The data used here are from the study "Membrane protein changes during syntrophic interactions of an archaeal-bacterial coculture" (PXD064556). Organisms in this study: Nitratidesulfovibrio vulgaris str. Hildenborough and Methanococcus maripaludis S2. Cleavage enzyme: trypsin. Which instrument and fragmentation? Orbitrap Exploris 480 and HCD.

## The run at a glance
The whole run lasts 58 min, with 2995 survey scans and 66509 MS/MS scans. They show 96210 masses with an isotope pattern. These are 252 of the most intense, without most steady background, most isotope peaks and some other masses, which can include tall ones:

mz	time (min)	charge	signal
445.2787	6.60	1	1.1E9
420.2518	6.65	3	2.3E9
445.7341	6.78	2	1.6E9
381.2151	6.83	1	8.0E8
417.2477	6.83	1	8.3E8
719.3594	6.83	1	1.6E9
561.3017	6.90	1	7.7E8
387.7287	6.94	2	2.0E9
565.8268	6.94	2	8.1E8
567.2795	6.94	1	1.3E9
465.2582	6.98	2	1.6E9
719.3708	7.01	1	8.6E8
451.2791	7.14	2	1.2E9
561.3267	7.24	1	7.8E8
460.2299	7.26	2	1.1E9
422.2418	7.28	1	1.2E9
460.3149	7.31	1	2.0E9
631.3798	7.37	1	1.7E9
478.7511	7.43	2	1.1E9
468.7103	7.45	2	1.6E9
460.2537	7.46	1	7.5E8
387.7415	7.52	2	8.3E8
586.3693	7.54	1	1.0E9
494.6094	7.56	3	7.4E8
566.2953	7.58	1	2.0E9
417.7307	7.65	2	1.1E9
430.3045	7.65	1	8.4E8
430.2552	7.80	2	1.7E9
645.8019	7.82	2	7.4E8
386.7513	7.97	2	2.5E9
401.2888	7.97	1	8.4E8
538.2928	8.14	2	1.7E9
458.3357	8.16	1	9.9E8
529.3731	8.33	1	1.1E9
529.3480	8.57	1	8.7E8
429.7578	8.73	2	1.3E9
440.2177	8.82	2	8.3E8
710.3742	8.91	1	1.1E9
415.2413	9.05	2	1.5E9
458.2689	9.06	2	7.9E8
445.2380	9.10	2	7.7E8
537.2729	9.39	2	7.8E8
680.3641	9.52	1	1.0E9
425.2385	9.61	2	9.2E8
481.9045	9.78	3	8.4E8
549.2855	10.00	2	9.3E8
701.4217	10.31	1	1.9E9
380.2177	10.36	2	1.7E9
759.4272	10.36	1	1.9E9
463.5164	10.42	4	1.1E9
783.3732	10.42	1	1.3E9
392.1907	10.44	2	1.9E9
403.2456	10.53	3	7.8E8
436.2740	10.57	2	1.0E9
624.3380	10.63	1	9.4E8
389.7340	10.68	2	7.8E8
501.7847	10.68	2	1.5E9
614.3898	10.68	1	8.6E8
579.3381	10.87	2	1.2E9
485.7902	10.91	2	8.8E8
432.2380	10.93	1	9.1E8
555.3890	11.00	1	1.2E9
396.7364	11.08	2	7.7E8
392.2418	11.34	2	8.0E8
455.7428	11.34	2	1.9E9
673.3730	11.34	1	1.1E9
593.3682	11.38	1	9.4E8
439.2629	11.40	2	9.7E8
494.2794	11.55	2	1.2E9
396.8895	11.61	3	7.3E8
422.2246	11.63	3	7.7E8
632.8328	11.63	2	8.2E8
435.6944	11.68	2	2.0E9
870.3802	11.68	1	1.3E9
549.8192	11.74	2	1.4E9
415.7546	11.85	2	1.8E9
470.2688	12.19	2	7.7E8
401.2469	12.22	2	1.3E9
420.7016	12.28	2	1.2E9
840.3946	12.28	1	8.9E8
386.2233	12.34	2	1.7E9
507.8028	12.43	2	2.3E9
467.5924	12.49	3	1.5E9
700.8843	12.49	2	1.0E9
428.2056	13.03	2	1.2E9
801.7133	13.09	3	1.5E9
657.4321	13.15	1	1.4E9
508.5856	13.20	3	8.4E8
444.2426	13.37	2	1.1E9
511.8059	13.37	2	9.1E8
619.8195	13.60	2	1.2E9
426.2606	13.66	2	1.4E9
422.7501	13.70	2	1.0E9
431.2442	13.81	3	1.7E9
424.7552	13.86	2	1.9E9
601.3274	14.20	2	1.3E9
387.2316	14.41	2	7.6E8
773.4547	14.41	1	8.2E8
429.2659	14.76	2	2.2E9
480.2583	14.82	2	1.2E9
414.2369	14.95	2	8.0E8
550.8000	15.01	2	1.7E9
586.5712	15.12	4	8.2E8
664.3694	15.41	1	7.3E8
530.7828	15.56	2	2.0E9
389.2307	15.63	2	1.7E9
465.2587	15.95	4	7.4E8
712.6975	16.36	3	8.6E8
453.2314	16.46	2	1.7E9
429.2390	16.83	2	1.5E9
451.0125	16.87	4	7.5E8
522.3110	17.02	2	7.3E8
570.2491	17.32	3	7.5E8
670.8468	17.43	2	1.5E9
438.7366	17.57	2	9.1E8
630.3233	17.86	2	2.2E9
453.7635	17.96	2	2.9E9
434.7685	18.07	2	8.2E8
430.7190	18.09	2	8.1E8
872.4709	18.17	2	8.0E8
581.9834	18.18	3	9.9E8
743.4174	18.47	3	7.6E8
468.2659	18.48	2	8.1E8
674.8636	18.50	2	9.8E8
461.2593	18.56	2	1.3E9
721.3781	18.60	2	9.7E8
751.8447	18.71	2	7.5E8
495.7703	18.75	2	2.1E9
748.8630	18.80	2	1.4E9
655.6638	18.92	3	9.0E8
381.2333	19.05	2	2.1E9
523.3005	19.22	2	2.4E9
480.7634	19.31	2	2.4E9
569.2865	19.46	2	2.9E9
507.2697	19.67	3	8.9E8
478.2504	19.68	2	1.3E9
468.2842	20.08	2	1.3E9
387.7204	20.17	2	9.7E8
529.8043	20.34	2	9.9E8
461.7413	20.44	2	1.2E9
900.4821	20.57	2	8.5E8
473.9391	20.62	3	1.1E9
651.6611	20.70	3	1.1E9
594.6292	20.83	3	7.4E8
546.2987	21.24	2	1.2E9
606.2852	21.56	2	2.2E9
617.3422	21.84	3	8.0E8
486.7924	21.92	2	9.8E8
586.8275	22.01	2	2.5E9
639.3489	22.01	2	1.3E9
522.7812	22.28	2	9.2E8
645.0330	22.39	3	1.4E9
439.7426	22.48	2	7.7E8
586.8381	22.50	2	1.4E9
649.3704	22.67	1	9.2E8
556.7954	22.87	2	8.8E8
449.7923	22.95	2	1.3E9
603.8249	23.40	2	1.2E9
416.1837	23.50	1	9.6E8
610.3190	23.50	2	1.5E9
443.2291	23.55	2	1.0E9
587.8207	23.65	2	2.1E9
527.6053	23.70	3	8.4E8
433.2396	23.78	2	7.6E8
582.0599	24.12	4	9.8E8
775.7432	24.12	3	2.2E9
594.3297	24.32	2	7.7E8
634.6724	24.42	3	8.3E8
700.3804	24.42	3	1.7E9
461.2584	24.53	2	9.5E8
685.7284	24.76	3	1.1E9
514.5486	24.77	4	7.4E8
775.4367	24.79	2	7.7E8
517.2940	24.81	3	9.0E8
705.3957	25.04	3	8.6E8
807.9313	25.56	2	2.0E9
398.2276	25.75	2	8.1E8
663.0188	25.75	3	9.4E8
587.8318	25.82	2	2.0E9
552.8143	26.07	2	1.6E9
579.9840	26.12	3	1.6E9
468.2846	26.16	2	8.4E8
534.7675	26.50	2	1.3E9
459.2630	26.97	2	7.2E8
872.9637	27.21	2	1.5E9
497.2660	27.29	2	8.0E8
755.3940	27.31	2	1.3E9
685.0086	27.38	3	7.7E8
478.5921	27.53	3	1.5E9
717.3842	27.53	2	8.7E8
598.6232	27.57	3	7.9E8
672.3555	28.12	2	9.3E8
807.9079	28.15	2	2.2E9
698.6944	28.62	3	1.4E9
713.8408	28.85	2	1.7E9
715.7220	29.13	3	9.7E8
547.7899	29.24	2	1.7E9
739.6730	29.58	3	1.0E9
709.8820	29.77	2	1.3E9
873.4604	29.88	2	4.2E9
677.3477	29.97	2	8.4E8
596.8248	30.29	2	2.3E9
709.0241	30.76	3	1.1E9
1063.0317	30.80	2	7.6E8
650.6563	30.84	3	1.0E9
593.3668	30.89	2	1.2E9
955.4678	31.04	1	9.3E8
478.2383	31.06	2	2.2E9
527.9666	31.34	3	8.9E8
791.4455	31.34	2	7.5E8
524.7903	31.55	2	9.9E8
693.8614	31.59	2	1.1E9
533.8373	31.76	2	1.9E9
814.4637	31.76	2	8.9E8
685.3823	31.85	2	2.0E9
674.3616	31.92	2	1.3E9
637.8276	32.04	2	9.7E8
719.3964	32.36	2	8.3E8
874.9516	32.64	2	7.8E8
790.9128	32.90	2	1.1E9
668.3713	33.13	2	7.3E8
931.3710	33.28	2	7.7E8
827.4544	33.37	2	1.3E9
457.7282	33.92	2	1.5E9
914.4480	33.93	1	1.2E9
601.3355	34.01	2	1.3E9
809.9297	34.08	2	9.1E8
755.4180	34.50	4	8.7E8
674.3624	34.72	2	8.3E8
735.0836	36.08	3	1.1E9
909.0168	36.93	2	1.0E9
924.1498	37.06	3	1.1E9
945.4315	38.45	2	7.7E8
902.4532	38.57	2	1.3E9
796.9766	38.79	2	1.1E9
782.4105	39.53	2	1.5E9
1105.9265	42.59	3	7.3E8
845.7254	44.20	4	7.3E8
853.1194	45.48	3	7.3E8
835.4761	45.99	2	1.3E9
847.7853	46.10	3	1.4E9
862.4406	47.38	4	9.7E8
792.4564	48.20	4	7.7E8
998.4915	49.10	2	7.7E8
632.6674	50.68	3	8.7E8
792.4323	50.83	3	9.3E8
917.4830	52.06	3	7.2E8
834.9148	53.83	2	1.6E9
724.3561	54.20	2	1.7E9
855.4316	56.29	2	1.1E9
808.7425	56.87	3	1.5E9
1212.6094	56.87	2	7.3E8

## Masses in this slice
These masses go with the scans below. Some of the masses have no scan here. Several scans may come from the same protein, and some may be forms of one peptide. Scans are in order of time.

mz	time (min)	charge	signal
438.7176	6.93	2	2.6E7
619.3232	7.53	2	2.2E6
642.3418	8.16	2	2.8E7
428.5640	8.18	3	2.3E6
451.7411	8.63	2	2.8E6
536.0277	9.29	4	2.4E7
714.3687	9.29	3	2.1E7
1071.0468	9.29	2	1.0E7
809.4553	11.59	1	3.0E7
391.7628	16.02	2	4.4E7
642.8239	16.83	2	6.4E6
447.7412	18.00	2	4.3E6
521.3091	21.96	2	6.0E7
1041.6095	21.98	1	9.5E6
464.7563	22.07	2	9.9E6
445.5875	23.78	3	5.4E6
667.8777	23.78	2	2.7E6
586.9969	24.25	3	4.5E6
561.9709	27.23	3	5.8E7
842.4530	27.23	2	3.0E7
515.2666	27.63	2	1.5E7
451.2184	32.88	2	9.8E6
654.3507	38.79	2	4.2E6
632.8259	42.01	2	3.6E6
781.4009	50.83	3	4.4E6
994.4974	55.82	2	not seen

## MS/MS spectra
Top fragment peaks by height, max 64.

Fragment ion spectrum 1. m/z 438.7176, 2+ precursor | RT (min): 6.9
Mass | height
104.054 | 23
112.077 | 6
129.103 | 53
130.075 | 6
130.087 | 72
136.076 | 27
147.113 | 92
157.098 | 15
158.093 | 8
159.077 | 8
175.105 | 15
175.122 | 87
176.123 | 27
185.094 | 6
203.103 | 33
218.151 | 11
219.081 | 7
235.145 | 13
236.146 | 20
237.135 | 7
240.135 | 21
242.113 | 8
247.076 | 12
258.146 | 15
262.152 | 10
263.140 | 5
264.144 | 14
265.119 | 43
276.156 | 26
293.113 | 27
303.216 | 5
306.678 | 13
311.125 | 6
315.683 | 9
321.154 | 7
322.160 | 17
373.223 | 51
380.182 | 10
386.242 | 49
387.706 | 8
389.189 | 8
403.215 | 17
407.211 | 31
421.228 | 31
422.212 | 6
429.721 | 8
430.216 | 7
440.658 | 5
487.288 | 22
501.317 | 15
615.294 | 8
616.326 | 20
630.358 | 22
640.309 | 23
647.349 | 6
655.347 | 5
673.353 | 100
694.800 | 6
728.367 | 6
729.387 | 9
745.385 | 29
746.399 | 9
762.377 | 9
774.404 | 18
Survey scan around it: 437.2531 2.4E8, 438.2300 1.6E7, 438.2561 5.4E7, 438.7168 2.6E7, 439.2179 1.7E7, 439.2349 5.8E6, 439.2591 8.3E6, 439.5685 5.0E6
Interpreted peaks:
  175.122 y1
  373.223 y3
  501.317 y4
  630.358 y5
  315.683 y5 2+
  745.385 y6
  247.076 b2
  158.093 y1-NH3
  306.678 y5-H2O 2+
  728.367 y6-NH3
  219.081 a2
  104.054 immonium M
Shortlist: {"MDEKPTR": "very high"}
Protein: Peptidyl-prolyl cis-trans isomerase (ppiB-1, Q72FD0, Nitratidesulfovibrio vulgaris)
Looks chimeric with: TTGETPAAK, charge 2, m/z 438.23; its peaks: y1 147.113, b2 203.103, y2 218.151, y4 386.242, y5 487.288, y7 673.353, y8 774.404

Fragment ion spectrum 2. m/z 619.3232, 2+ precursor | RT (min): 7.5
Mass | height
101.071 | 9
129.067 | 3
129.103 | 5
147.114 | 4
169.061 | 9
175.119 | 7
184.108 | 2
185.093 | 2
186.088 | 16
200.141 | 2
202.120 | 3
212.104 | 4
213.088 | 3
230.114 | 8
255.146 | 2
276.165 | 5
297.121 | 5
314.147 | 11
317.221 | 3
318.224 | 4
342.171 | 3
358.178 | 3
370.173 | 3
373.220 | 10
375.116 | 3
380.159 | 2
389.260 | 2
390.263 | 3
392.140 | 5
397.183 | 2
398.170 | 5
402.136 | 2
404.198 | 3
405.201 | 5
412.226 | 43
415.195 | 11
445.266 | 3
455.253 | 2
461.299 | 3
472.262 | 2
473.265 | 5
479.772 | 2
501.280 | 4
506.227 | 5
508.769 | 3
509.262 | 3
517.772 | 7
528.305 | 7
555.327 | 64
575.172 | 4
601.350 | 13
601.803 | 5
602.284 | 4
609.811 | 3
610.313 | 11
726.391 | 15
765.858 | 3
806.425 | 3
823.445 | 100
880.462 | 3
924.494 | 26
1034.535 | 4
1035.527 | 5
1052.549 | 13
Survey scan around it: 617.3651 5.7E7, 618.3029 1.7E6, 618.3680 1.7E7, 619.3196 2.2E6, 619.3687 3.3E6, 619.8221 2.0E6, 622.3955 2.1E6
Interpreted peaks:
  175.119 y1
  276.165 y2
  373.220 y3
  501.280 y4
  726.391 y6
  823.445 y7
  412.226 y7 2+
  924.494 y8
  1052.549 y9
  186.088 b2
  314.147 b3
  415.195 b4
  806.425 y7-NH3
  1034.535 y9-H2O
  1035.527 y9-NH3
  517.772 y9-H2O 2+
  169.061 b2-NH3
  297.121 b3-NH3
  397.183 b4-H2O
  398.170 b4-NH3
  610.313 prec-H2O 2+
  202.120 internal QT-CO
  212.104 internal QT-H2O
  230.114 internal QT
  101.071 immonium Q
Shortlist: {"GQQTPPQQPTR": "very high"}
Protein: Translation initiation factor 1A (eif1a, Q6LZM1, Methanococcus maripaludis)

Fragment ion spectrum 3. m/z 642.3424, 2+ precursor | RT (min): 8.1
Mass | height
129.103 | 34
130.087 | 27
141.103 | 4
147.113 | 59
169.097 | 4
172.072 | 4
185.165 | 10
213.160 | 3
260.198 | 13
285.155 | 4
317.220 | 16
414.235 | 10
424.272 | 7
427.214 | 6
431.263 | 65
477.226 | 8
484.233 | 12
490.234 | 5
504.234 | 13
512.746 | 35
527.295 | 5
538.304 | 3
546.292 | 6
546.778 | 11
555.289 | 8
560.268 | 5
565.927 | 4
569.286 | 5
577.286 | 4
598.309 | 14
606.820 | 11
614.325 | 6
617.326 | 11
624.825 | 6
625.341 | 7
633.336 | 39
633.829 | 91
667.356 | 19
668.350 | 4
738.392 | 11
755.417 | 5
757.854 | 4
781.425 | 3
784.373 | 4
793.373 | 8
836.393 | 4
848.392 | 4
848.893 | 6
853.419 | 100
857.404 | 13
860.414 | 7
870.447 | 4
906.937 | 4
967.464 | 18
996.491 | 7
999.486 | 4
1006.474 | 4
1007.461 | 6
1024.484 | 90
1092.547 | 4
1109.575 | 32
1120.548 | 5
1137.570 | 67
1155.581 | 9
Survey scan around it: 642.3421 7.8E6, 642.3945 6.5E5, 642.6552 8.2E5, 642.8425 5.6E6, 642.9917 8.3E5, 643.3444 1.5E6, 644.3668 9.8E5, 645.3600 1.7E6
Interpreted peaks:
  147.113 y1
  260.198 y2
  317.220 y3
  431.263 y4
  546.292 y5
  617.326 y6
  860.414 y8
  606.820 y11 2+
  169.097 b2
  424.272 b4
  667.356 b6
  738.392 b7
  853.419 b8
  427.214 b8 2+
  967.464 b9
  484.233 b9 2+
  1024.484 b10
  512.746 b10 2+
  1137.570 b11
  569.286 b11 2+
  129.103 y1-H2O
  130.087 y1-NH3
  414.235 y4-NH3
  999.486 y9-NH3
  598.309 y11-NH3 2+
  836.393 b8-NH3
  1006.474 b10-H2O
  1007.461 b10-NH3
  504.234 b10-NH3 2+
  1120.548 b11-NH3
  141.103 a2
  996.491 a10
  1109.575 a11
  633.336 prec-H2O 2+
  633.829 prec-NH3 2+
  172.072 internal NG
  285.155 internal NGL
Shortlist: {"APVRNEADNGLK": "very high"}
Protein: Peptidyl-prolyl cis-trans isomerase (ppiB-1, Q72FD0, Nitratidesulfovibrio vulgaris)

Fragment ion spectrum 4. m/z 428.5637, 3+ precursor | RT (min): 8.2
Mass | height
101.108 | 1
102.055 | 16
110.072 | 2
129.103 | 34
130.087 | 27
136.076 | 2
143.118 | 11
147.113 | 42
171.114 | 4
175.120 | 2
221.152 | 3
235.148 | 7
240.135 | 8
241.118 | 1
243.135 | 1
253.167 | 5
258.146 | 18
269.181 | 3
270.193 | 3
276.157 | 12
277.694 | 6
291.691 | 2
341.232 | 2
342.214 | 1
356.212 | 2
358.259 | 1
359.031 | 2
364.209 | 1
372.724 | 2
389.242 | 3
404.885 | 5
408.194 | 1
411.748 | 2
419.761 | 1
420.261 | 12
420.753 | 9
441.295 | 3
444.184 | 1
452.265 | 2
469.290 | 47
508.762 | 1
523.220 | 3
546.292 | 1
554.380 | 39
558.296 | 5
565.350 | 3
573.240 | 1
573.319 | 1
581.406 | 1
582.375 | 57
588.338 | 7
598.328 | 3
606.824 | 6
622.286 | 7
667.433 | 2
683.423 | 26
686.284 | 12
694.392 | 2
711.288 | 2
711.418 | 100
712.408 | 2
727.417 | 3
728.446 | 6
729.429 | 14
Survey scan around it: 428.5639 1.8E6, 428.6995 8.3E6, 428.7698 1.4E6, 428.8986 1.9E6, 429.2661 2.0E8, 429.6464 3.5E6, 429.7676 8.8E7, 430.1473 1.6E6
Same neutral mass as scan 3, at another charge and at about the same time. The peaks in common include scan 3's y1, y5 and y11 2+.
Interpreted peaks:
  147.113 y1
  546.292 y5
  508.762 y9 2+
  558.296 y10 2+
  606.824 y11 2+
  404.885 y11 3+
  129.103 y1-H2O
  130.087 y1-NH3
  101.108 immonium K
  102.055 immonium E
Shortlist: {"APVRNEADNGLK": "high"}
Protein: Peptidyl-prolyl cis-trans isomerase (ppiB-1, Q72FD0, Nitratidesulfovibrio vulgaris)

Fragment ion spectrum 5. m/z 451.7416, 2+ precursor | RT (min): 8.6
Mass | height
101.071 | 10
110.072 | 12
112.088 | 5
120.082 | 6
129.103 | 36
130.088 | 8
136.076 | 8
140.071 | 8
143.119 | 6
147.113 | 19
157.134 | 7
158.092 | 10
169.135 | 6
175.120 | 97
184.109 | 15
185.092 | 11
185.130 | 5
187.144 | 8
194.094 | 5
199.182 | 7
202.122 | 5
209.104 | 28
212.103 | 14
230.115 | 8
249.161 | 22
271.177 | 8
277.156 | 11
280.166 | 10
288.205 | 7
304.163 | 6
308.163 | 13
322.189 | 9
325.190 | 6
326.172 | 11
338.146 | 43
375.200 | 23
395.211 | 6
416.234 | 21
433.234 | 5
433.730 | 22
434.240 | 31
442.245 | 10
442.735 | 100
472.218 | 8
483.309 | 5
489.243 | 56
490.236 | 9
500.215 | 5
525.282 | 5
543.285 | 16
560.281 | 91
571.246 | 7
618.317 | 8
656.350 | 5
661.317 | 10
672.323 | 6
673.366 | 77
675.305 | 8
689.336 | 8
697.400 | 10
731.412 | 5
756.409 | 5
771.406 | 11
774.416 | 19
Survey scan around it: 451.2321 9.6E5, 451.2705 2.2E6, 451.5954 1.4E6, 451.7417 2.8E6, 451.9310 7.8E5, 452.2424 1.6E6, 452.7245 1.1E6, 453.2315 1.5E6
Interpreted peaks:
  175.120 y1
  304.163 y2
  375.200 y3
  489.243 y4
  560.281 y5
  673.366 y6
  774.416 y7
  230.115 b2
  158.092 y1-NH3
  472.218 y4-NH3
  756.409 y7-H2O
  212.103 b2-H2O
  325.190 b3-H2O
  326.172 b3-NH3
  101.071 a1
  202.122 a2
  442.735 prec-H2O 2+
  157.134 internal LA-CO
  185.130 internal LA
  112.088 immonium R-NH3
Shortlist: {"QTLANAER": "very high"}
Protein: DNA mismatch repair protein MutS (mutS, P61666, Nitratidesulfovibrio vulgaris)
Looks chimeric with: ERGVTIDVAHKK, charge 3, m/z 451.60; its peaks: y1 147.113, b4 442.245, y4 483.309, y6 697.400, b7 771.406

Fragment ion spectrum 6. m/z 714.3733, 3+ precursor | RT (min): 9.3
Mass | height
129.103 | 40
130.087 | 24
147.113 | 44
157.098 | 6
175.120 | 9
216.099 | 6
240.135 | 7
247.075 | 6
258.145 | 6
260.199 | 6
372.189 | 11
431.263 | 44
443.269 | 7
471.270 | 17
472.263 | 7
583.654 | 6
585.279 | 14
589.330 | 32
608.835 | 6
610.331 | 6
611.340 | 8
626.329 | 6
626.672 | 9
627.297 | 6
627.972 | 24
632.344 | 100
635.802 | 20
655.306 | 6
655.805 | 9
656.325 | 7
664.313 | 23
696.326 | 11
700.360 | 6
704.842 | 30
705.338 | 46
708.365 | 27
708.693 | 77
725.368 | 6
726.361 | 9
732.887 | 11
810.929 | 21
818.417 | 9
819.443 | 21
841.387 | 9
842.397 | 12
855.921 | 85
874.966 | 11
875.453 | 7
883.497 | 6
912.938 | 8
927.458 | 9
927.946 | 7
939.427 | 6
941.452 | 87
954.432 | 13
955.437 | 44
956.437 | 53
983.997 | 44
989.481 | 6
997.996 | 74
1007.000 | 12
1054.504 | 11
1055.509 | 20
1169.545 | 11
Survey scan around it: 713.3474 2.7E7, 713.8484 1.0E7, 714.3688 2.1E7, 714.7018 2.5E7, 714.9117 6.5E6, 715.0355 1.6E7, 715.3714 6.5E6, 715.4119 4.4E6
Compared with scan 3, this peptide measures about 857.43 Da heavier. The peaks in common include that scan's y1, y2 and y4. Shifted by that mass, divided by the ion's charge: scan 3's b8 2+ to 855.921 (b15 2+ here), b9 2+ to 912.938 (b16 2+ here), b10 2+ to 941.452 (b17 2+ here), b11 2+ to 997.996 (b18 2+ here).
Interpreted peaks:
  147.113 y1
  260.199 y2
  431.263 y4
  819.443 y15 2+
  883.497 y16 2+
  589.330 y16 3+
  247.075 b2
  855.921 b15 2+
  912.938 b16 2+
  941.452 b17 2+
  997.996 b18 2+
  129.103 y1-H2O
  130.087 y1-NH3
  842.397 y8-H2O
  810.929 y15-NH3 2+
  841.387 b7-NH3
  632.344 b11-H2O 2+
  989.481 b18-NH3 2+
  708.365 prec-H2O 3+
  708.693 prec-NH3 3+
Shortlist: {"MDEKPTRAPVRNEADNGLK": "high"}
Protein: Peptidyl-prolyl cis-trans isomerase (ppiB-1, Q72FD0, Nitratidesulfovibrio vulgaris)
Looks chimeric with: VGTNVNDDSYGKR, charge 2, m/z 712.85; its peaks: b2 157.098, y1 175.120, b3 258.145, b4 372.189, y5 610.331, y8 954.432

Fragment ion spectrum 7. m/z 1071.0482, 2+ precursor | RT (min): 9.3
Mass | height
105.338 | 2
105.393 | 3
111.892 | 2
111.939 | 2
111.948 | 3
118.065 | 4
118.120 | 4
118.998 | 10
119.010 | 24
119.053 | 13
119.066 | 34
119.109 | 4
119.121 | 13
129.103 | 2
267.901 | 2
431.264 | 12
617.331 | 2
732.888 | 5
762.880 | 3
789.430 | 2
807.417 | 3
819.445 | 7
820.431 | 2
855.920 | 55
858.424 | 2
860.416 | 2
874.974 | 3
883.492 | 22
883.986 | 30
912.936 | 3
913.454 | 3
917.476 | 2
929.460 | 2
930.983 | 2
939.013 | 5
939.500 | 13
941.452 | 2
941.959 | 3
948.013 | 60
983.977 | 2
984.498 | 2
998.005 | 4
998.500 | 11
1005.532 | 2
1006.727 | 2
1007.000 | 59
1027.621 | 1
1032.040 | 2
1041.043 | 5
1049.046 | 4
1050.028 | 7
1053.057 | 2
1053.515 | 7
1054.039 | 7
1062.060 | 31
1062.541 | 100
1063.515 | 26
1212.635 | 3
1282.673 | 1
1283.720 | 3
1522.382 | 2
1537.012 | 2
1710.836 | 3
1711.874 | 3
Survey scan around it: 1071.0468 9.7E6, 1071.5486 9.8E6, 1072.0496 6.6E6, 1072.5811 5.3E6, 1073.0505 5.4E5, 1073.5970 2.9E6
Same neutral mass as scan 6, at another charge and at about the same time. Recurring here: scan 6's b15 2+, b16 2+, b17 2+, b18 2+, y4, y15 2+ and y16 2+.
Interpreted peaks:
  431.264 y4
  617.331 y6
  860.416 y8
  1212.635 y11
  819.445 y15 2+
  883.492 y16 2+
  948.013 y17 2+
  1005.532 y18 2+
  858.424 b7
  929.460 b8
  762.880 b13 2+
  1710.836 b15
  855.920 b15 2+
  912.936 b16 2+
  941.452 b17 2+
  998.005 b18 2+
  129.103 y1-H2O
  998.500 y9-H2O
  874.974 y16-NH3 2+
  939.013 y17-H2O 2+
  939.500 y17-NH3 2+
  1062.060 prec-H2O 2+
  1062.541 prec-NH3 2+
  883.986 y16 2+ isotope
  941.959 b17 2+ isotope
Shortlist: {"MDEKPTRAPVRNEADNGLK": "very high"}
Protein: Peptidyl-prolyl cis-trans isomerase (ppiB-1, Q72FD0, Nitratidesulfovibrio vulgaris)

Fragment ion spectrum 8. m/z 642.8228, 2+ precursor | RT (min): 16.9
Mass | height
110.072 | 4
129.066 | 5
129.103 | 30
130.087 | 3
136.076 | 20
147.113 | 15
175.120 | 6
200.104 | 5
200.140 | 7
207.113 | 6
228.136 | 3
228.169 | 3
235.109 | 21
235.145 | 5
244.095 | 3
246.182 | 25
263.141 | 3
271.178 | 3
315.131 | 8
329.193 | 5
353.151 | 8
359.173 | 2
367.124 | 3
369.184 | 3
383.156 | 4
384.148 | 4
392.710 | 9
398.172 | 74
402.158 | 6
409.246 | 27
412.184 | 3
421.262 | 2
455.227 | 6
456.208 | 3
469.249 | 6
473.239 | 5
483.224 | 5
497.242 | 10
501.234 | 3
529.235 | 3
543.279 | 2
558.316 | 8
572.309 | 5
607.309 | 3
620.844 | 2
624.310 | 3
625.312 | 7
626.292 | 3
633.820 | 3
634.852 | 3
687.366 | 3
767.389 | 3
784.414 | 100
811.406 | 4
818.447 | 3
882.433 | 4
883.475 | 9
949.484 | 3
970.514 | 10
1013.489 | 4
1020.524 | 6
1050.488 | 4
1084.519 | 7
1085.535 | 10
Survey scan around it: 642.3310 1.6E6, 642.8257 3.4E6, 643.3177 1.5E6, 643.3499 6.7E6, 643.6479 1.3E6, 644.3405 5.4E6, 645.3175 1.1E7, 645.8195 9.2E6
Interpreted peaks:
  175.120 y1
  421.262 y3
  558.316 y4
  687.366 y5
  784.414 y6
  392.710 y6 2+
  883.475 y7
  970.514 y8
  1085.535 y9
  543.279 y9 2+
  607.309 y11 2+
  129.066 b2
  200.104 b3
  315.131 b4
  402.158 b5
  501.234 b6
  767.389 y6-NH3
  384.148 b5-H2O
  483.224 b6-H2O
  473.239 a6
  633.820 prec-H2O 2+
  244.095 internal GAD
  110.072 immonium H
Shortlist: {"AGADSVPEHFVR": "very high"}
Protein: DNA mismatch repair protein MutS (mutS, P61666, Nitratidesulfovibrio vulgaris)

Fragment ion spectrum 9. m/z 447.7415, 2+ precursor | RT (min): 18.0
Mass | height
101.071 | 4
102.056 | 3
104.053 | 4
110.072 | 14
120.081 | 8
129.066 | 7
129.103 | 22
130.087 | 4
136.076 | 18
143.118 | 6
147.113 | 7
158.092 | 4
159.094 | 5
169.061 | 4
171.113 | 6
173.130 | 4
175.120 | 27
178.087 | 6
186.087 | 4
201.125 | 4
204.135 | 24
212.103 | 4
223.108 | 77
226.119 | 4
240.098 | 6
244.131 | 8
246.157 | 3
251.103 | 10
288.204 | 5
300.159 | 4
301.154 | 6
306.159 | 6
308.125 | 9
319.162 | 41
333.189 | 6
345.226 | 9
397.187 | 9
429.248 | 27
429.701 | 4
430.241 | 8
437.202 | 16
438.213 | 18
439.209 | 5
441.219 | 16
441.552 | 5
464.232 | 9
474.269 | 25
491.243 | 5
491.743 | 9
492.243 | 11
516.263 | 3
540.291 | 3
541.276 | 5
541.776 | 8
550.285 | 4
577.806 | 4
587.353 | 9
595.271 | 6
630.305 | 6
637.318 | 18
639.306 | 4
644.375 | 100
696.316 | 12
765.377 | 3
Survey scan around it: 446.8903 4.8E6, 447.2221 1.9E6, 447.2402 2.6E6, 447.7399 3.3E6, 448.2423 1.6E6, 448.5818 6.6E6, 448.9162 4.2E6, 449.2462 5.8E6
Interpreted peaks:
  175.120 y1
  246.157 y2
  345.226 y3
  474.269 y4
  587.353 y5
  644.375 y6
  251.103 b2
  308.125 b3
  158.092 y1-NH3
  223.108 a2
  300.159 internal GIE
  102.056 immonium E
  136.076 immonium Y
Shortlist: {"SYGIEVAR": "very high"}
Protein: DNA mismatch repair protein MutS (mutS, P61666, Nitratidesulfovibrio vulgaris)

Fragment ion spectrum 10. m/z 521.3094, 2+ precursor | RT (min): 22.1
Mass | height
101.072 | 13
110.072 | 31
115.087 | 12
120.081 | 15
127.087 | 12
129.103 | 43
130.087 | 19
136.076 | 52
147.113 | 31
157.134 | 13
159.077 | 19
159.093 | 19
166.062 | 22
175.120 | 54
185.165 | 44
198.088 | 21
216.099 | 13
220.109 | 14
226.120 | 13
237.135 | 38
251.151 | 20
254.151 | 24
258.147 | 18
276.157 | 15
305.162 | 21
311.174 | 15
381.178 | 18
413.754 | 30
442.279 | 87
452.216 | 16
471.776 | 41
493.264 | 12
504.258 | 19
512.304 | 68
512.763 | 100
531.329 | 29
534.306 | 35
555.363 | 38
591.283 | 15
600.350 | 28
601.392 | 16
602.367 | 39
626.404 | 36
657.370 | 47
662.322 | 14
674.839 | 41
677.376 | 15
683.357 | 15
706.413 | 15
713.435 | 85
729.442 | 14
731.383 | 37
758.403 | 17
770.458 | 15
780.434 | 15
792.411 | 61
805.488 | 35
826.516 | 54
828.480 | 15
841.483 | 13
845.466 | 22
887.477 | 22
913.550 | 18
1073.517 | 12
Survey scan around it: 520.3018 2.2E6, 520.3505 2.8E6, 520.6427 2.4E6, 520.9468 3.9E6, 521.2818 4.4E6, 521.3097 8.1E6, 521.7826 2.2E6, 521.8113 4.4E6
Interpreted peaks:
  175.120 y1
  442.279 y4
  555.363 y5
  626.404 y6
  713.435 y7
  826.516 y8
  913.550 y9
  216.099 b2
  198.088 b2-H2O
  311.174 b3-H2O
  101.072 a1
  512.304 prec-H2O 2+
Shortlist: {"QSLSALPAVR": "very high"}
Protein: DNA mismatch repair protein MutS (mutS, P61666, Nitratidesulfovibrio vulgaris)
Looks chimeric with: IAAVHNAPAIASGIVR, charge 3, m/z 520.64; its peaks: y5 531.329, y6 602.367, b7 677.376, b9 845.466

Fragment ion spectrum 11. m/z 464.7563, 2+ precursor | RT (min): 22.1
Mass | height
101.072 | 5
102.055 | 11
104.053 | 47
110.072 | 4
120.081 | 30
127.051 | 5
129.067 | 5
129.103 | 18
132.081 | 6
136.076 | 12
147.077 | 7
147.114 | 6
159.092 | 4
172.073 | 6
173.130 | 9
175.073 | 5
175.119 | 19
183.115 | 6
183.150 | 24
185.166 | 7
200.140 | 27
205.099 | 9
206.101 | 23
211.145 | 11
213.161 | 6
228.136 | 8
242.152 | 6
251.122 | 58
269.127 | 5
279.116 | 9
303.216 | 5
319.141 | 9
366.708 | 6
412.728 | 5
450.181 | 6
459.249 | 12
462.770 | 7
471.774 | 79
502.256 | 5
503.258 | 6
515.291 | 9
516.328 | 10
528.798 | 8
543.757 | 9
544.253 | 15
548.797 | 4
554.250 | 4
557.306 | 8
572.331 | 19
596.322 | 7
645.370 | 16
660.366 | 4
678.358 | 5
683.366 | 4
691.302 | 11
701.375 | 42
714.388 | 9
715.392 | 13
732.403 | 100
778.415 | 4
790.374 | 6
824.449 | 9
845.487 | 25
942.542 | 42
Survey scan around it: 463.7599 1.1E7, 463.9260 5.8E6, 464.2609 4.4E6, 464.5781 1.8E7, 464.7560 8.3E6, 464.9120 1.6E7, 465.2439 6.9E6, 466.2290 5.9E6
Interpreted peaks:
  175.119 y1
  459.249 y3
  572.331 y4
  701.375 y5
  228.136 b2
  683.366 y5-H2O
  200.140 a2
  102.055 immonium E
  110.072 immonium H
  120.081 immonium F
Shortlist: {"NLELFHR": "high"}
Protein: DNA mismatch repair protein MutS (mutS, P61666, Nitratidesulfovibrio vulgaris)
Looks chimeric with: MFGNPLSENVKR, charge 3, m/z 464.58; its peaks: b2 279.116, y2 303.216, b4 450.181, y4 516.328, y5 645.370, y6 732.403, y7 845.487, y8 942.542

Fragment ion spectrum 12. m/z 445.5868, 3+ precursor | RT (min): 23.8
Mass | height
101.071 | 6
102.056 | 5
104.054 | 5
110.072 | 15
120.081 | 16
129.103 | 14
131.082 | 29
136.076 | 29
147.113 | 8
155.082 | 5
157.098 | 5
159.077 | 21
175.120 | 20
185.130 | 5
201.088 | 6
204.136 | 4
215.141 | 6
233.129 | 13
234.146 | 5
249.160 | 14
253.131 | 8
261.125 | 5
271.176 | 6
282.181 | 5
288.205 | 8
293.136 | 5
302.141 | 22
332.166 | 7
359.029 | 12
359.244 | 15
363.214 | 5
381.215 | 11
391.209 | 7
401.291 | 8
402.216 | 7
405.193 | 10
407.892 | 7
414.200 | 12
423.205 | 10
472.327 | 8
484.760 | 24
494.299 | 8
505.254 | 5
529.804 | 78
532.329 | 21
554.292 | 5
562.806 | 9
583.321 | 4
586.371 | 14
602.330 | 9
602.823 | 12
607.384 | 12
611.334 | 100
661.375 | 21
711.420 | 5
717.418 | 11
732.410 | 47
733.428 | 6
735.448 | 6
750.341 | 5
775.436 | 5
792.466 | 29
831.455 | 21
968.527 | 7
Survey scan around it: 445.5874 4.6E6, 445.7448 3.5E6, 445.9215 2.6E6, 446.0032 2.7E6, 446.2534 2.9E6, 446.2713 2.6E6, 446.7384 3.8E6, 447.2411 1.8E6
Interpreted peaks:
  175.120 y1
  288.205 y2
  359.244 y3
  472.327 y4
  586.371 y5
  717.418 y6
  831.455 y7
  484.760 y8 2+
  562.806 y10 2+
  611.334 y11 2+
  407.892 y11 3+
  271.176 y2-NH3
  554.292 y10-NH3 2+
  602.823 y11-NH3 2+
  423.205 b8-H2O 2+
  391.209 internal PGVH
  505.254 internal PGVHN
  104.054 immonium M
  110.072 immonium H
Shortlist: {"IPGVHNMNIAIR": "very high"}
Protein: DNA mismatch repair protein MutS (mutS, P61666, Nitratidesulfovibrio vulgaris)
Looks chimeric with: VGQLIFSK, charge 2, m/z 446.27; its peaks: y1 147.113, b2 157.098, y2 234.146, y3 381.215, y4 494.299, y5 607.384, y6 735.448, y7 792.466

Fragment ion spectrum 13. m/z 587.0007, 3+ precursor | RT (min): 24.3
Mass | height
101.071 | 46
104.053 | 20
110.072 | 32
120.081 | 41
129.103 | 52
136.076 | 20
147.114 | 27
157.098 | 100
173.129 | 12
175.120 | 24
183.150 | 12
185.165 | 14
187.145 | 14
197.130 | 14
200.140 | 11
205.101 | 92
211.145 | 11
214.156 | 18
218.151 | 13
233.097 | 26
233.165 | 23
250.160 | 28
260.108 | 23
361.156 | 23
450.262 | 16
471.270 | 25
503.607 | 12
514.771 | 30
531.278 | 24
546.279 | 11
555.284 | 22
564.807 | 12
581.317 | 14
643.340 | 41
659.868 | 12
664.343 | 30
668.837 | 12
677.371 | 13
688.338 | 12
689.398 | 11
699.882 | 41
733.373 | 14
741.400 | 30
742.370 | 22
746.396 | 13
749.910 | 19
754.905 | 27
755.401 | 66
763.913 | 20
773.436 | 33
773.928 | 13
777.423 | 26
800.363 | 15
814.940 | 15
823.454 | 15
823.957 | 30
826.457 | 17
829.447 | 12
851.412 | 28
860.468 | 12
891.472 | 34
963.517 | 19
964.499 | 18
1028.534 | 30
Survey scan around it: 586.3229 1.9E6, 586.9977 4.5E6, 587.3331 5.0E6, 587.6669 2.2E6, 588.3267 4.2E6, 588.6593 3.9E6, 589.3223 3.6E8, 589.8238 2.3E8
Interpreted peaks:
  175.120 y1
  250.160 y4 2+
  450.262 y8 2+
  749.910 y13 2+
  823.454 y14 2+
  860.468 b7
  677.371 y12-NH3 2+
  741.400 y13-NH3 2+
  814.940 y14-NH3 2+
  233.165 a2
  581.317 prec-NH3 3+
  101.071 immonium Q
  120.081 immonium F
Shortlist: {"LFQSLRDTVAEARPR": "low"}
Protein: DNA mismatch repair protein MutS (mutS, P61666, Nitratidesulfovibrio vulgaris), if the peptide is right
Looks chimeric with: IPIYMGAQGPK, charge 2, m/z 587.82; its peaks: y1 147.114, b2 211.145, b7 746.396, y8 851.412, y9 964.499, b10 1028.534

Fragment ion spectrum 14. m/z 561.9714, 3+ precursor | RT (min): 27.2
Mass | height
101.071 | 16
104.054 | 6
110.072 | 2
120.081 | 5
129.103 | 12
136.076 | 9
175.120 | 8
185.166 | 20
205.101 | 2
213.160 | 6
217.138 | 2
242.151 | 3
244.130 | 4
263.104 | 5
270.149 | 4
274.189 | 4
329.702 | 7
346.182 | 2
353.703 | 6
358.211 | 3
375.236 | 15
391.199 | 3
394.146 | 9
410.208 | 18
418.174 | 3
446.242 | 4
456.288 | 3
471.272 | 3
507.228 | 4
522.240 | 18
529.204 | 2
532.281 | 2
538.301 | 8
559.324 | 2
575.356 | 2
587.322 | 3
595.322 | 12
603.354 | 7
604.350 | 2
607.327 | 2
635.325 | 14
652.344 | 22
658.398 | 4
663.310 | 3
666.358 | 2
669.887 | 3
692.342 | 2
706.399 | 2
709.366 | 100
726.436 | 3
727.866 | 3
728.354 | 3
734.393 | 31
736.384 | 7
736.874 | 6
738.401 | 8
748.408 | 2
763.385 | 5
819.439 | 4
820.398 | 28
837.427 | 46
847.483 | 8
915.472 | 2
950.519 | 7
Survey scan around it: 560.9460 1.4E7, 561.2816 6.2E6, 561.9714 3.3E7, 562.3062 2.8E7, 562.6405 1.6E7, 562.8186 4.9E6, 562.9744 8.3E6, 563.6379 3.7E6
Interpreted peaks:
  175.120 y1
  274.189 y2
  375.236 y3
  538.301 y4
  595.322 y5
  652.344 y6
  709.366 y7
  837.427 y8
  950.519 y9
  213.160 b2
  456.288 b4
  603.354 b5
  734.393 b6
  847.483 b7
  358.211 y3-NH3
  692.342 y7-NH3
  346.182 y7-H2O 2+
  820.398 y8-NH3
  410.208 y8-H2O 2+
  727.866 y13-NH3 2+
  185.166 a2
  575.356 a5
  706.399 a6
  242.151 internal IQ
  244.130 internal KD
  263.104 internal DF
  391.199 internal KDF
  394.146 internal DFM
  507.228 internal DFMI
  522.240 internal KDFM
  101.071 immonium Q
  104.054 immonium M
  120.081 immonium F
  136.076 immonium Y
Shortlist: {"VIKDFMIQGGGYTVR": "very high"}
Protein: Peptidyl-prolyl cis-trans isomerase (ppiB-1, Q72FD0, Nitratidesulfovibrio vulgaris)

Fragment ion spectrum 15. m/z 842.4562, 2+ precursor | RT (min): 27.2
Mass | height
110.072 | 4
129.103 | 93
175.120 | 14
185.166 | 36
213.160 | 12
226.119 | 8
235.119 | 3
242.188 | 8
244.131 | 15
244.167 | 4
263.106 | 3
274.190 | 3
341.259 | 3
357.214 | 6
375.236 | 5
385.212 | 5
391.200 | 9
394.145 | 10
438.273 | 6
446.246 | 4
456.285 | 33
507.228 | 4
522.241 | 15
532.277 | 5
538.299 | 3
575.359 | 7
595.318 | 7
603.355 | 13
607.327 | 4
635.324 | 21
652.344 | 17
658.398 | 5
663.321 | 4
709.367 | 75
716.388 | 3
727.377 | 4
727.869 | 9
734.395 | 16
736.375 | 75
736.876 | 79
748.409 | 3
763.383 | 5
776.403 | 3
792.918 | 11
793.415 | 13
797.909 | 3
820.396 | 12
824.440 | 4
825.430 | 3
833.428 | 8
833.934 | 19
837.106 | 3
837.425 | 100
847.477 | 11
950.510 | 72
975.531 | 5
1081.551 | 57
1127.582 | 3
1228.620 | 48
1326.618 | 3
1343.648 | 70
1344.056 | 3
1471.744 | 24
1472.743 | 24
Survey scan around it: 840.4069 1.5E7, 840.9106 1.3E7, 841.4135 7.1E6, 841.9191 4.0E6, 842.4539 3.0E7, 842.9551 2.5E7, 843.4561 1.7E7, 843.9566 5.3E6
Same neutral mass as scan 14, in a different charge state and at about the same time. Recurring here: that scan's y2, y3, y4, y5, y6, y7, y8 and y9.
Interpreted peaks:
  175.120 y1
  274.190 y2
  375.236 y3
  538.299 y4
  595.318 y5
  652.344 y6
  709.367 y7
  837.425 y8
  950.510 y9
  1081.551 y10
  1228.620 y11
  1343.648 y12
  1471.744 y13
  736.375 y13 2+
  792.918 y14 2+
  213.160 b2
  341.259 b3
  456.285 b4
  603.355 b5
  734.395 b6
  847.477 b7
  975.531 b8
  635.324 y6-NH3
  820.396 y8-NH3
  532.277 y10-H2O 2+
  1326.618 y12-NH3
  663.321 y12-H2O 2+
  727.377 y13-H2O 2+
  727.869 y13-NH3 2+
  438.273 b4-H2O
  716.388 b6-H2O
  185.166 a2
  575.359 a5
  833.934 prec-NH3 2+
  242.188 internal IK
  244.131 internal KD
  263.106 internal DF
  357.214 internal IKD
  391.200 internal KDF
  394.145 internal DFM
  507.228 internal DFMI
  522.241 internal KDFM
  736.876 y13 2+ isotope
  793.415 y14 2+ isotope
  1472.743 y13 isotope
Shortlist: {"VIKDFMIQGGGYTVR": "very high"}
Protein: Peptidyl-prolyl cis-trans isomerase (ppiB-1, Q72FD0, Nitratidesulfovibrio vulgaris)

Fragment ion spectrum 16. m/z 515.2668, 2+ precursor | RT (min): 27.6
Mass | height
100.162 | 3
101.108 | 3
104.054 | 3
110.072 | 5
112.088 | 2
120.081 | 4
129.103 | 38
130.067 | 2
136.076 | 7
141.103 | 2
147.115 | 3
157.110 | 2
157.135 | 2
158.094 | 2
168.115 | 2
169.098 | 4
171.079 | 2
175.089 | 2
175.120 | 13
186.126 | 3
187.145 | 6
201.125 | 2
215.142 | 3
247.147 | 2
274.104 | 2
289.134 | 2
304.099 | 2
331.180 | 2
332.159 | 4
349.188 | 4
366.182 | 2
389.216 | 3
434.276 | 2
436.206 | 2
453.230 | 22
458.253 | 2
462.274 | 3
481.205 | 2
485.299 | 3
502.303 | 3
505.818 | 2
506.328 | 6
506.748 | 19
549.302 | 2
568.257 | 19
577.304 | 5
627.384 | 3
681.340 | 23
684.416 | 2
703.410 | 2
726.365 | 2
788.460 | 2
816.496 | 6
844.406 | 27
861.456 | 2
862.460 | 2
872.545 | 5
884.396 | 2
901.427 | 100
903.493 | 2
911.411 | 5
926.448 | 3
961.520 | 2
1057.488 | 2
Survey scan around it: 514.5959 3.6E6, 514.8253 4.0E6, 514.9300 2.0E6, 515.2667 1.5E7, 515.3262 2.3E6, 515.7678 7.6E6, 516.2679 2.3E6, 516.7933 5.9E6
Interpreted peaks:
  175.120 y1
  453.230 y3
  568.257 y4
  681.340 y5
  844.406 y6
  901.427 y7
  186.126 b2
  349.188 b3
  462.274 b4
  577.304 b5
  157.110 y1-H2O
  158.094 y1-NH3
  289.134 y2-NH3
  436.206 y3-NH3
  884.396 y7-NH3
  168.115 b2-H2O
  169.098 b2-NH3
  331.180 b3-H2O
  332.159 b3-NH3
  101.108 a1
  434.276 a4
  549.302 a5
  506.748 prec-NH3 2+
  104.054 immonium M
  112.088 immonium R-NH3
  120.081 immonium F
  136.076 immonium Y
Shortlist: {"KGYLDFMR": "very high"}
Protein: Translation initiation factor 1A (eif1a, Q6LZM1, Methanococcus maripaludis)

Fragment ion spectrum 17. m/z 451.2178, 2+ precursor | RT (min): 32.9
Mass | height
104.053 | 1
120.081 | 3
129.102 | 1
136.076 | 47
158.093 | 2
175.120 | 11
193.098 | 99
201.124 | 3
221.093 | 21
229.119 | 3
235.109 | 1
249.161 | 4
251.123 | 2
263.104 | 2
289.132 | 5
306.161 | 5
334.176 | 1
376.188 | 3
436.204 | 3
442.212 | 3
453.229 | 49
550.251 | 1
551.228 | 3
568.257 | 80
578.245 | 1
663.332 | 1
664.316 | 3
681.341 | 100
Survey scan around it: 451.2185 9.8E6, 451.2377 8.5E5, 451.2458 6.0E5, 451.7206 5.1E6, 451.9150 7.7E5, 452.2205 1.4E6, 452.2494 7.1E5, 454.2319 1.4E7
Relative to scan 16, the neutral mass is about 128.10 Da lighter. Recurring here: that scan's y1, y3, y4 and y5. Moved by the same mass: that scan's b3 to 221.093 (b2 here), b4 to 334.176 (b3 here).
Interpreted peaks:
  175.120 y1
  306.161 y2
  453.229 y3
  568.257 y4
  681.341 y5
  221.093 b2
  334.176 b3
  158.093 y1-NH3
  289.132 y2-NH3
  436.204 y3-NH3
  550.251 y4-H2O
  551.228 y4-NH3
  663.332 y5-H2O
  664.316 y5-NH3
  193.098 a2
  442.212 prec-H2O 2+
  201.124 internal LD-CO
  229.119 internal LD
  235.109 internal DF-CO
  263.104 internal DF
  376.188 internal LDF
  104.053 immonium M
  120.081 immonium F
  136.076 immonium Y
Shortlist: {"GYLDFMR": "very high"}
Protein: Translation initiation factor 1A (eif1a, Q6LZM1, Methanococcus maripaludis)

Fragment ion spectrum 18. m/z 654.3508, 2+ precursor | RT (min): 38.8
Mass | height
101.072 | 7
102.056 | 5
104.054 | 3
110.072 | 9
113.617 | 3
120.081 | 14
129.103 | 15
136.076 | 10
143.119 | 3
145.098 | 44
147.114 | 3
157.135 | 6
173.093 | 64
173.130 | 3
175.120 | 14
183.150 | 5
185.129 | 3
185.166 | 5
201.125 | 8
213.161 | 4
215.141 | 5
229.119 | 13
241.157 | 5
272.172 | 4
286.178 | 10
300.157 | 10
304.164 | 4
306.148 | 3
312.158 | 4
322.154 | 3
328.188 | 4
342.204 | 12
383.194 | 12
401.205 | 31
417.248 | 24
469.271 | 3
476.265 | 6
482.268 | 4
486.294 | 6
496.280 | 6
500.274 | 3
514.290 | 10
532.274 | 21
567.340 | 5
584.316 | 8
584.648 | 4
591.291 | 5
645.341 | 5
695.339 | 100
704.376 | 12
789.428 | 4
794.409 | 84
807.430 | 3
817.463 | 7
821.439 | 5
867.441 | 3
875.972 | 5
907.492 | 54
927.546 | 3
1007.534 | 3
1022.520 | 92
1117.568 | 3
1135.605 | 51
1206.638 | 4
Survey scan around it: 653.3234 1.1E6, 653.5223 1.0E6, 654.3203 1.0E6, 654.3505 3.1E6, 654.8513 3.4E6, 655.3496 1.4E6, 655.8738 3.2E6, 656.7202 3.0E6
Interpreted peaks:
  175.120 y1
  304.164 y2
  417.248 y3
  532.274 y4
  695.339 y5
  794.409 y6
  907.492 y7
  1022.520 y8
  1135.605 y9
  1206.638 y10
  173.093 b2
  286.178 b3
  401.205 b4
  514.290 b5
  383.194 b4-H2O
  496.280 b5-H2O
  145.098 a2
  486.294 a5
  645.341 prec-H2O 2+
  157.135 internal AL-CO
  185.129 internal AL
  185.166 internal LV-CO
  201.125 internal LD-CO
  213.161 internal LV
  229.119 internal LD
  300.157 internal ALD
  328.188 internal DLV
  342.204 internal LDL
  102.056 immonium E
  136.076 immonium Y
Shortlist: {"TALDLVYDLER": "very high"}
Protein: DNA mismatch repair protein MutS (mutS, P61666, Nitratidesulfovibrio vulgaris)

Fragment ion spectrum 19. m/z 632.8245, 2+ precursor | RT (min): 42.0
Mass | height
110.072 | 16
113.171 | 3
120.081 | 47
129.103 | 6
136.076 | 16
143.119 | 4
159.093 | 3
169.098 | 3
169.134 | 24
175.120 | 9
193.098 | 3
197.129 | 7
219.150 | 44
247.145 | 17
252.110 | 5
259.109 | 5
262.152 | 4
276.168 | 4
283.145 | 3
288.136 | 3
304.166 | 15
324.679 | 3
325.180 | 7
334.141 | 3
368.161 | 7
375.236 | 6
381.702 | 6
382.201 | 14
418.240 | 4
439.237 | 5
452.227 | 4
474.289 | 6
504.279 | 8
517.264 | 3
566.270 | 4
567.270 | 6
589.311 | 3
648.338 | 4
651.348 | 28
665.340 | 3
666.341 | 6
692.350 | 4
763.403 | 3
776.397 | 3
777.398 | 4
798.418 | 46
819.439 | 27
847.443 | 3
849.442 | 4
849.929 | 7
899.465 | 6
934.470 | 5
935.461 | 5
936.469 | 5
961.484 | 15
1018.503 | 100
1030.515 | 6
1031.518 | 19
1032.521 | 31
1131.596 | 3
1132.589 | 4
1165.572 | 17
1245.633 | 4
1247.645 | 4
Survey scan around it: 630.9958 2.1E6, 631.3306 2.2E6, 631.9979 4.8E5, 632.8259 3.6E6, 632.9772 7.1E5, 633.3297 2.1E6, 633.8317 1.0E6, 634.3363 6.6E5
Interpreted peaks:
  175.120 y1
  262.152 y2
  375.236 y3
  504.279 y4
  651.348 y5
  798.418 y6
  961.484 y7
  1018.503 y8
  1165.572 y9
  247.145 b2
  304.166 b3
  219.150 a2
  276.168 a3
  368.161 internal FGY
  120.081 immonium F
  136.076 immonium Y
Shortlist: {"VFGYFFELSR": "very high"}
Protein: DNA mismatch repair protein MutS (mutS, P61666, Nitratidesulfovibrio vulgaris)

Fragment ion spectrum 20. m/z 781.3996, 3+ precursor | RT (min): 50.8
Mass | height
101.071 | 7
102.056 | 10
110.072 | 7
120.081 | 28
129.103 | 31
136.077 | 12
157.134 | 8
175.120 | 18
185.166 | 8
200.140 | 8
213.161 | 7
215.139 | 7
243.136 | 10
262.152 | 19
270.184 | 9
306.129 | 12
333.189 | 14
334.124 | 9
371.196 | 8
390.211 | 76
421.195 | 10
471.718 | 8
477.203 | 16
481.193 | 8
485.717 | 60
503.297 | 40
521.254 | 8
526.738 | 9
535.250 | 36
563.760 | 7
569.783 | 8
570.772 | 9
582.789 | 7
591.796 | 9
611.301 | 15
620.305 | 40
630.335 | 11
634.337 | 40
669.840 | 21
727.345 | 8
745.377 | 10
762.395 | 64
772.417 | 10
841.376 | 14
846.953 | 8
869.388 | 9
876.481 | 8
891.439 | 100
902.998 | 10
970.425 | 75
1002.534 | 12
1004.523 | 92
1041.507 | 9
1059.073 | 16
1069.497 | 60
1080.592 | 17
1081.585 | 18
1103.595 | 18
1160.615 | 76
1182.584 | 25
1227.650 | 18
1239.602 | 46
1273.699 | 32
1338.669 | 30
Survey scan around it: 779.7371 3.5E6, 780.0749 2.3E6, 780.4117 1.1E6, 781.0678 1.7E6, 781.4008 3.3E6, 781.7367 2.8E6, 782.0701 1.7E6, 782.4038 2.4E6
Interpreted peaks:
  175.120 y1
  262.152 y2
  333.189 y3
  390.211 y4
  503.297 y5
  634.337 y6
  762.395 y7
  891.439 y8
  1004.523 y9
  1103.595 y10
  1160.615 y11
  1273.699 y12
  727.345 b6
  841.376 b7
  421.195 b7 2+
  970.425 b8
  485.717 b8 2+
  1069.497 b9
  535.250 b9 2+
  1182.584 b10
  591.796 b10 2+
  1239.602 b11
  620.305 b11 2+
  1338.669 b12
  669.840 b12 2+
  477.203 b8-NH3 2+
  526.738 b9-NH3 2+
  582.789 b10-H2O 2+
  611.301 b11-H2O 2+
  1041.507 a9
  185.166 internal VL-CO
  213.161 internal VL
  215.139 internal IE-CO
  243.136 internal IE
  270.184 internal VLG
  371.196 internal IEQ
  101.071 immonium Q
  102.056 immonium E
Shortlist: {"TPRENENEVLGVIEQMLGASR": "very high"}
Protein: Translation initiation factor 1A (eif1a, Q6LZM1, Methanococcus maripaludis)

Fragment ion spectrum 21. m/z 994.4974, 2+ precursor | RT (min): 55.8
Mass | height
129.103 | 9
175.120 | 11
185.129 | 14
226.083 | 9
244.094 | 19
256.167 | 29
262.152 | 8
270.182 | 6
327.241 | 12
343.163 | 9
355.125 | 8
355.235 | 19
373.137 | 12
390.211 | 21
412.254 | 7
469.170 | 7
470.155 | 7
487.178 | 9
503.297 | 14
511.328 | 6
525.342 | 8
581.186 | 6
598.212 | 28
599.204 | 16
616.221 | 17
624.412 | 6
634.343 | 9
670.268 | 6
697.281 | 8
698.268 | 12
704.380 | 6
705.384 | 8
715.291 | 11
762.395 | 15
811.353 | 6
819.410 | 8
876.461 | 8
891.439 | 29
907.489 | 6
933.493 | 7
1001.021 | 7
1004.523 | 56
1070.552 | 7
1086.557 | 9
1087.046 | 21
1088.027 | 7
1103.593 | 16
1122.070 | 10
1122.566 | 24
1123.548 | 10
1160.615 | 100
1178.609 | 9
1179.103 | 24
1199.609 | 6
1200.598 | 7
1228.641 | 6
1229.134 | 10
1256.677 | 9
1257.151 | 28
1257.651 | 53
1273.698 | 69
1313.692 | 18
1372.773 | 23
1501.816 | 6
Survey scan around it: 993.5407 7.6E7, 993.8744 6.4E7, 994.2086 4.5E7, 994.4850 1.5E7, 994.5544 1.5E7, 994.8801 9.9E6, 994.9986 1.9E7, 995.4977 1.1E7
Relative to scan 20, the neutral mass is about 354.20 Da lighter. The peaks in common include scan 20's y5, y6, y7, y8, y9, y10, y11 and y12. Moved by the same mass: that scan's b7 to 487.178 (b4 here), b8 to 616.221 (b5 here), b9 to 715.291 (b6 here).
Interpreted peaks:
  175.120 y1
  262.152 y2
  390.211 y4
  503.297 y5
  634.343 y6
  762.395 y7
  891.439 y8
  1004.523 y9
  1103.593 y10
  1160.615 y11
  1273.698 y12
  1372.773 y13
  1501.816 y14
  244.094 b2
  373.137 b3
  487.178 b4
  616.221 b5
  715.291 b6
  1086.557 y10-NH3
  1256.677 y12-NH3
  226.083 b2-H2O
  355.125 b3-H2O
  469.170 b4-H2O
  470.155 b4-NH3
  598.212 b5-H2O
  697.281 b6-H2O
  698.268 b6-NH3
  811.353 b7-NH3
  270.182 internal VLG
  343.163 internal NEV
Shortlist: {"ENENEVLGVIEQMLGASR": "very high"}
Protein: Translation initiation factor 1A (eif1a, Q6LZM1, Methanococcus maripaludis)

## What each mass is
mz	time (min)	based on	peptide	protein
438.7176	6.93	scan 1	MDEKPTR	ppiB-1
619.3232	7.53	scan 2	GQQTPPQQPTR	eif1a
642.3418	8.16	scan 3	APVRNEADNGLK	ppiB-1
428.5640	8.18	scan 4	APVRNEADNGLK	ppiB-1
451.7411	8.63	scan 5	QTLANAER	mutS
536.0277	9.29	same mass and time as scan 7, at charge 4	MDEKPTRAPVRNEADNGLK	ppiB-1
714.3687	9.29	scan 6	MDEKPTRAPVRNEADNGLK	ppiB-1
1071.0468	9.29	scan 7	MDEKPTRAPVRNEADNGLK	ppiB-1
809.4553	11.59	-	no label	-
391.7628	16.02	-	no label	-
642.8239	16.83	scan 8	AGADSVPEHFVR	mutS
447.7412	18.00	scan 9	SYGIEVAR	mutS
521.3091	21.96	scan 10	QSLSALPAVR	mutS
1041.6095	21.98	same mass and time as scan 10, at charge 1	QSLSALPAVR	mutS
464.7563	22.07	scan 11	NLELFHR	mutS
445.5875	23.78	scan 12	IPGVHNMNIAIR	mutS
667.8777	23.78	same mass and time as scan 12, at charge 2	IPGVHNMNIAIR	mutS
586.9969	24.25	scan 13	LFQSLRDTVAEARPR (uncertain)	mutS, if the peptide is right
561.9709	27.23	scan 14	VIKDFMIQGGGYTVR	ppiB-1
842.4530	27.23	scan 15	VIKDFMIQGGGYTVR	ppiB-1
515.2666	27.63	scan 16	KGYLDFMR	eif1a
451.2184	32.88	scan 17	GYLDFMR	eif1a
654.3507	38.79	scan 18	TALDLVYDLER	mutS
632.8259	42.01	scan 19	VFGYFFELSR	mutS
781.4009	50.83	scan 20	TPRENENEVLGVIEQMLGASR	eif1a
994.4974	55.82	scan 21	ENENEVLGVIEQMLGASR	eif1a

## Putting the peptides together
- Scans 1, 3, 4, 6, 7, 14 and 15: 4 peptides of Peptidyl-prolyl cis-trans isomerase (ppiB-1, Q72FD0, Nitratidesulfovibrio vulgaris). These scans cover residues 44-77 of its 164 residues.
- Scans 2, 16, 17, 20 and 21: 5 peptides of Translation initiation factor 1A (eif1a, Q6LZM1, Methanococcus maripaludis). These scans cover residues 3-13, 16-36 and 97-104 of its 104 residues.
- Scans 5, 8, 9, 10, 11, 12, 18 and 19: 8 peptides of DNA mismatch repair protein MutS (mutS, P61666, Nitratidesulfovibrio vulgaris). These scans cover residues 278-284, 346-356, 376-385, 493-514, 516-523, 765-776 and 796-803 of its 905 residues. Scan 13 may belong here too.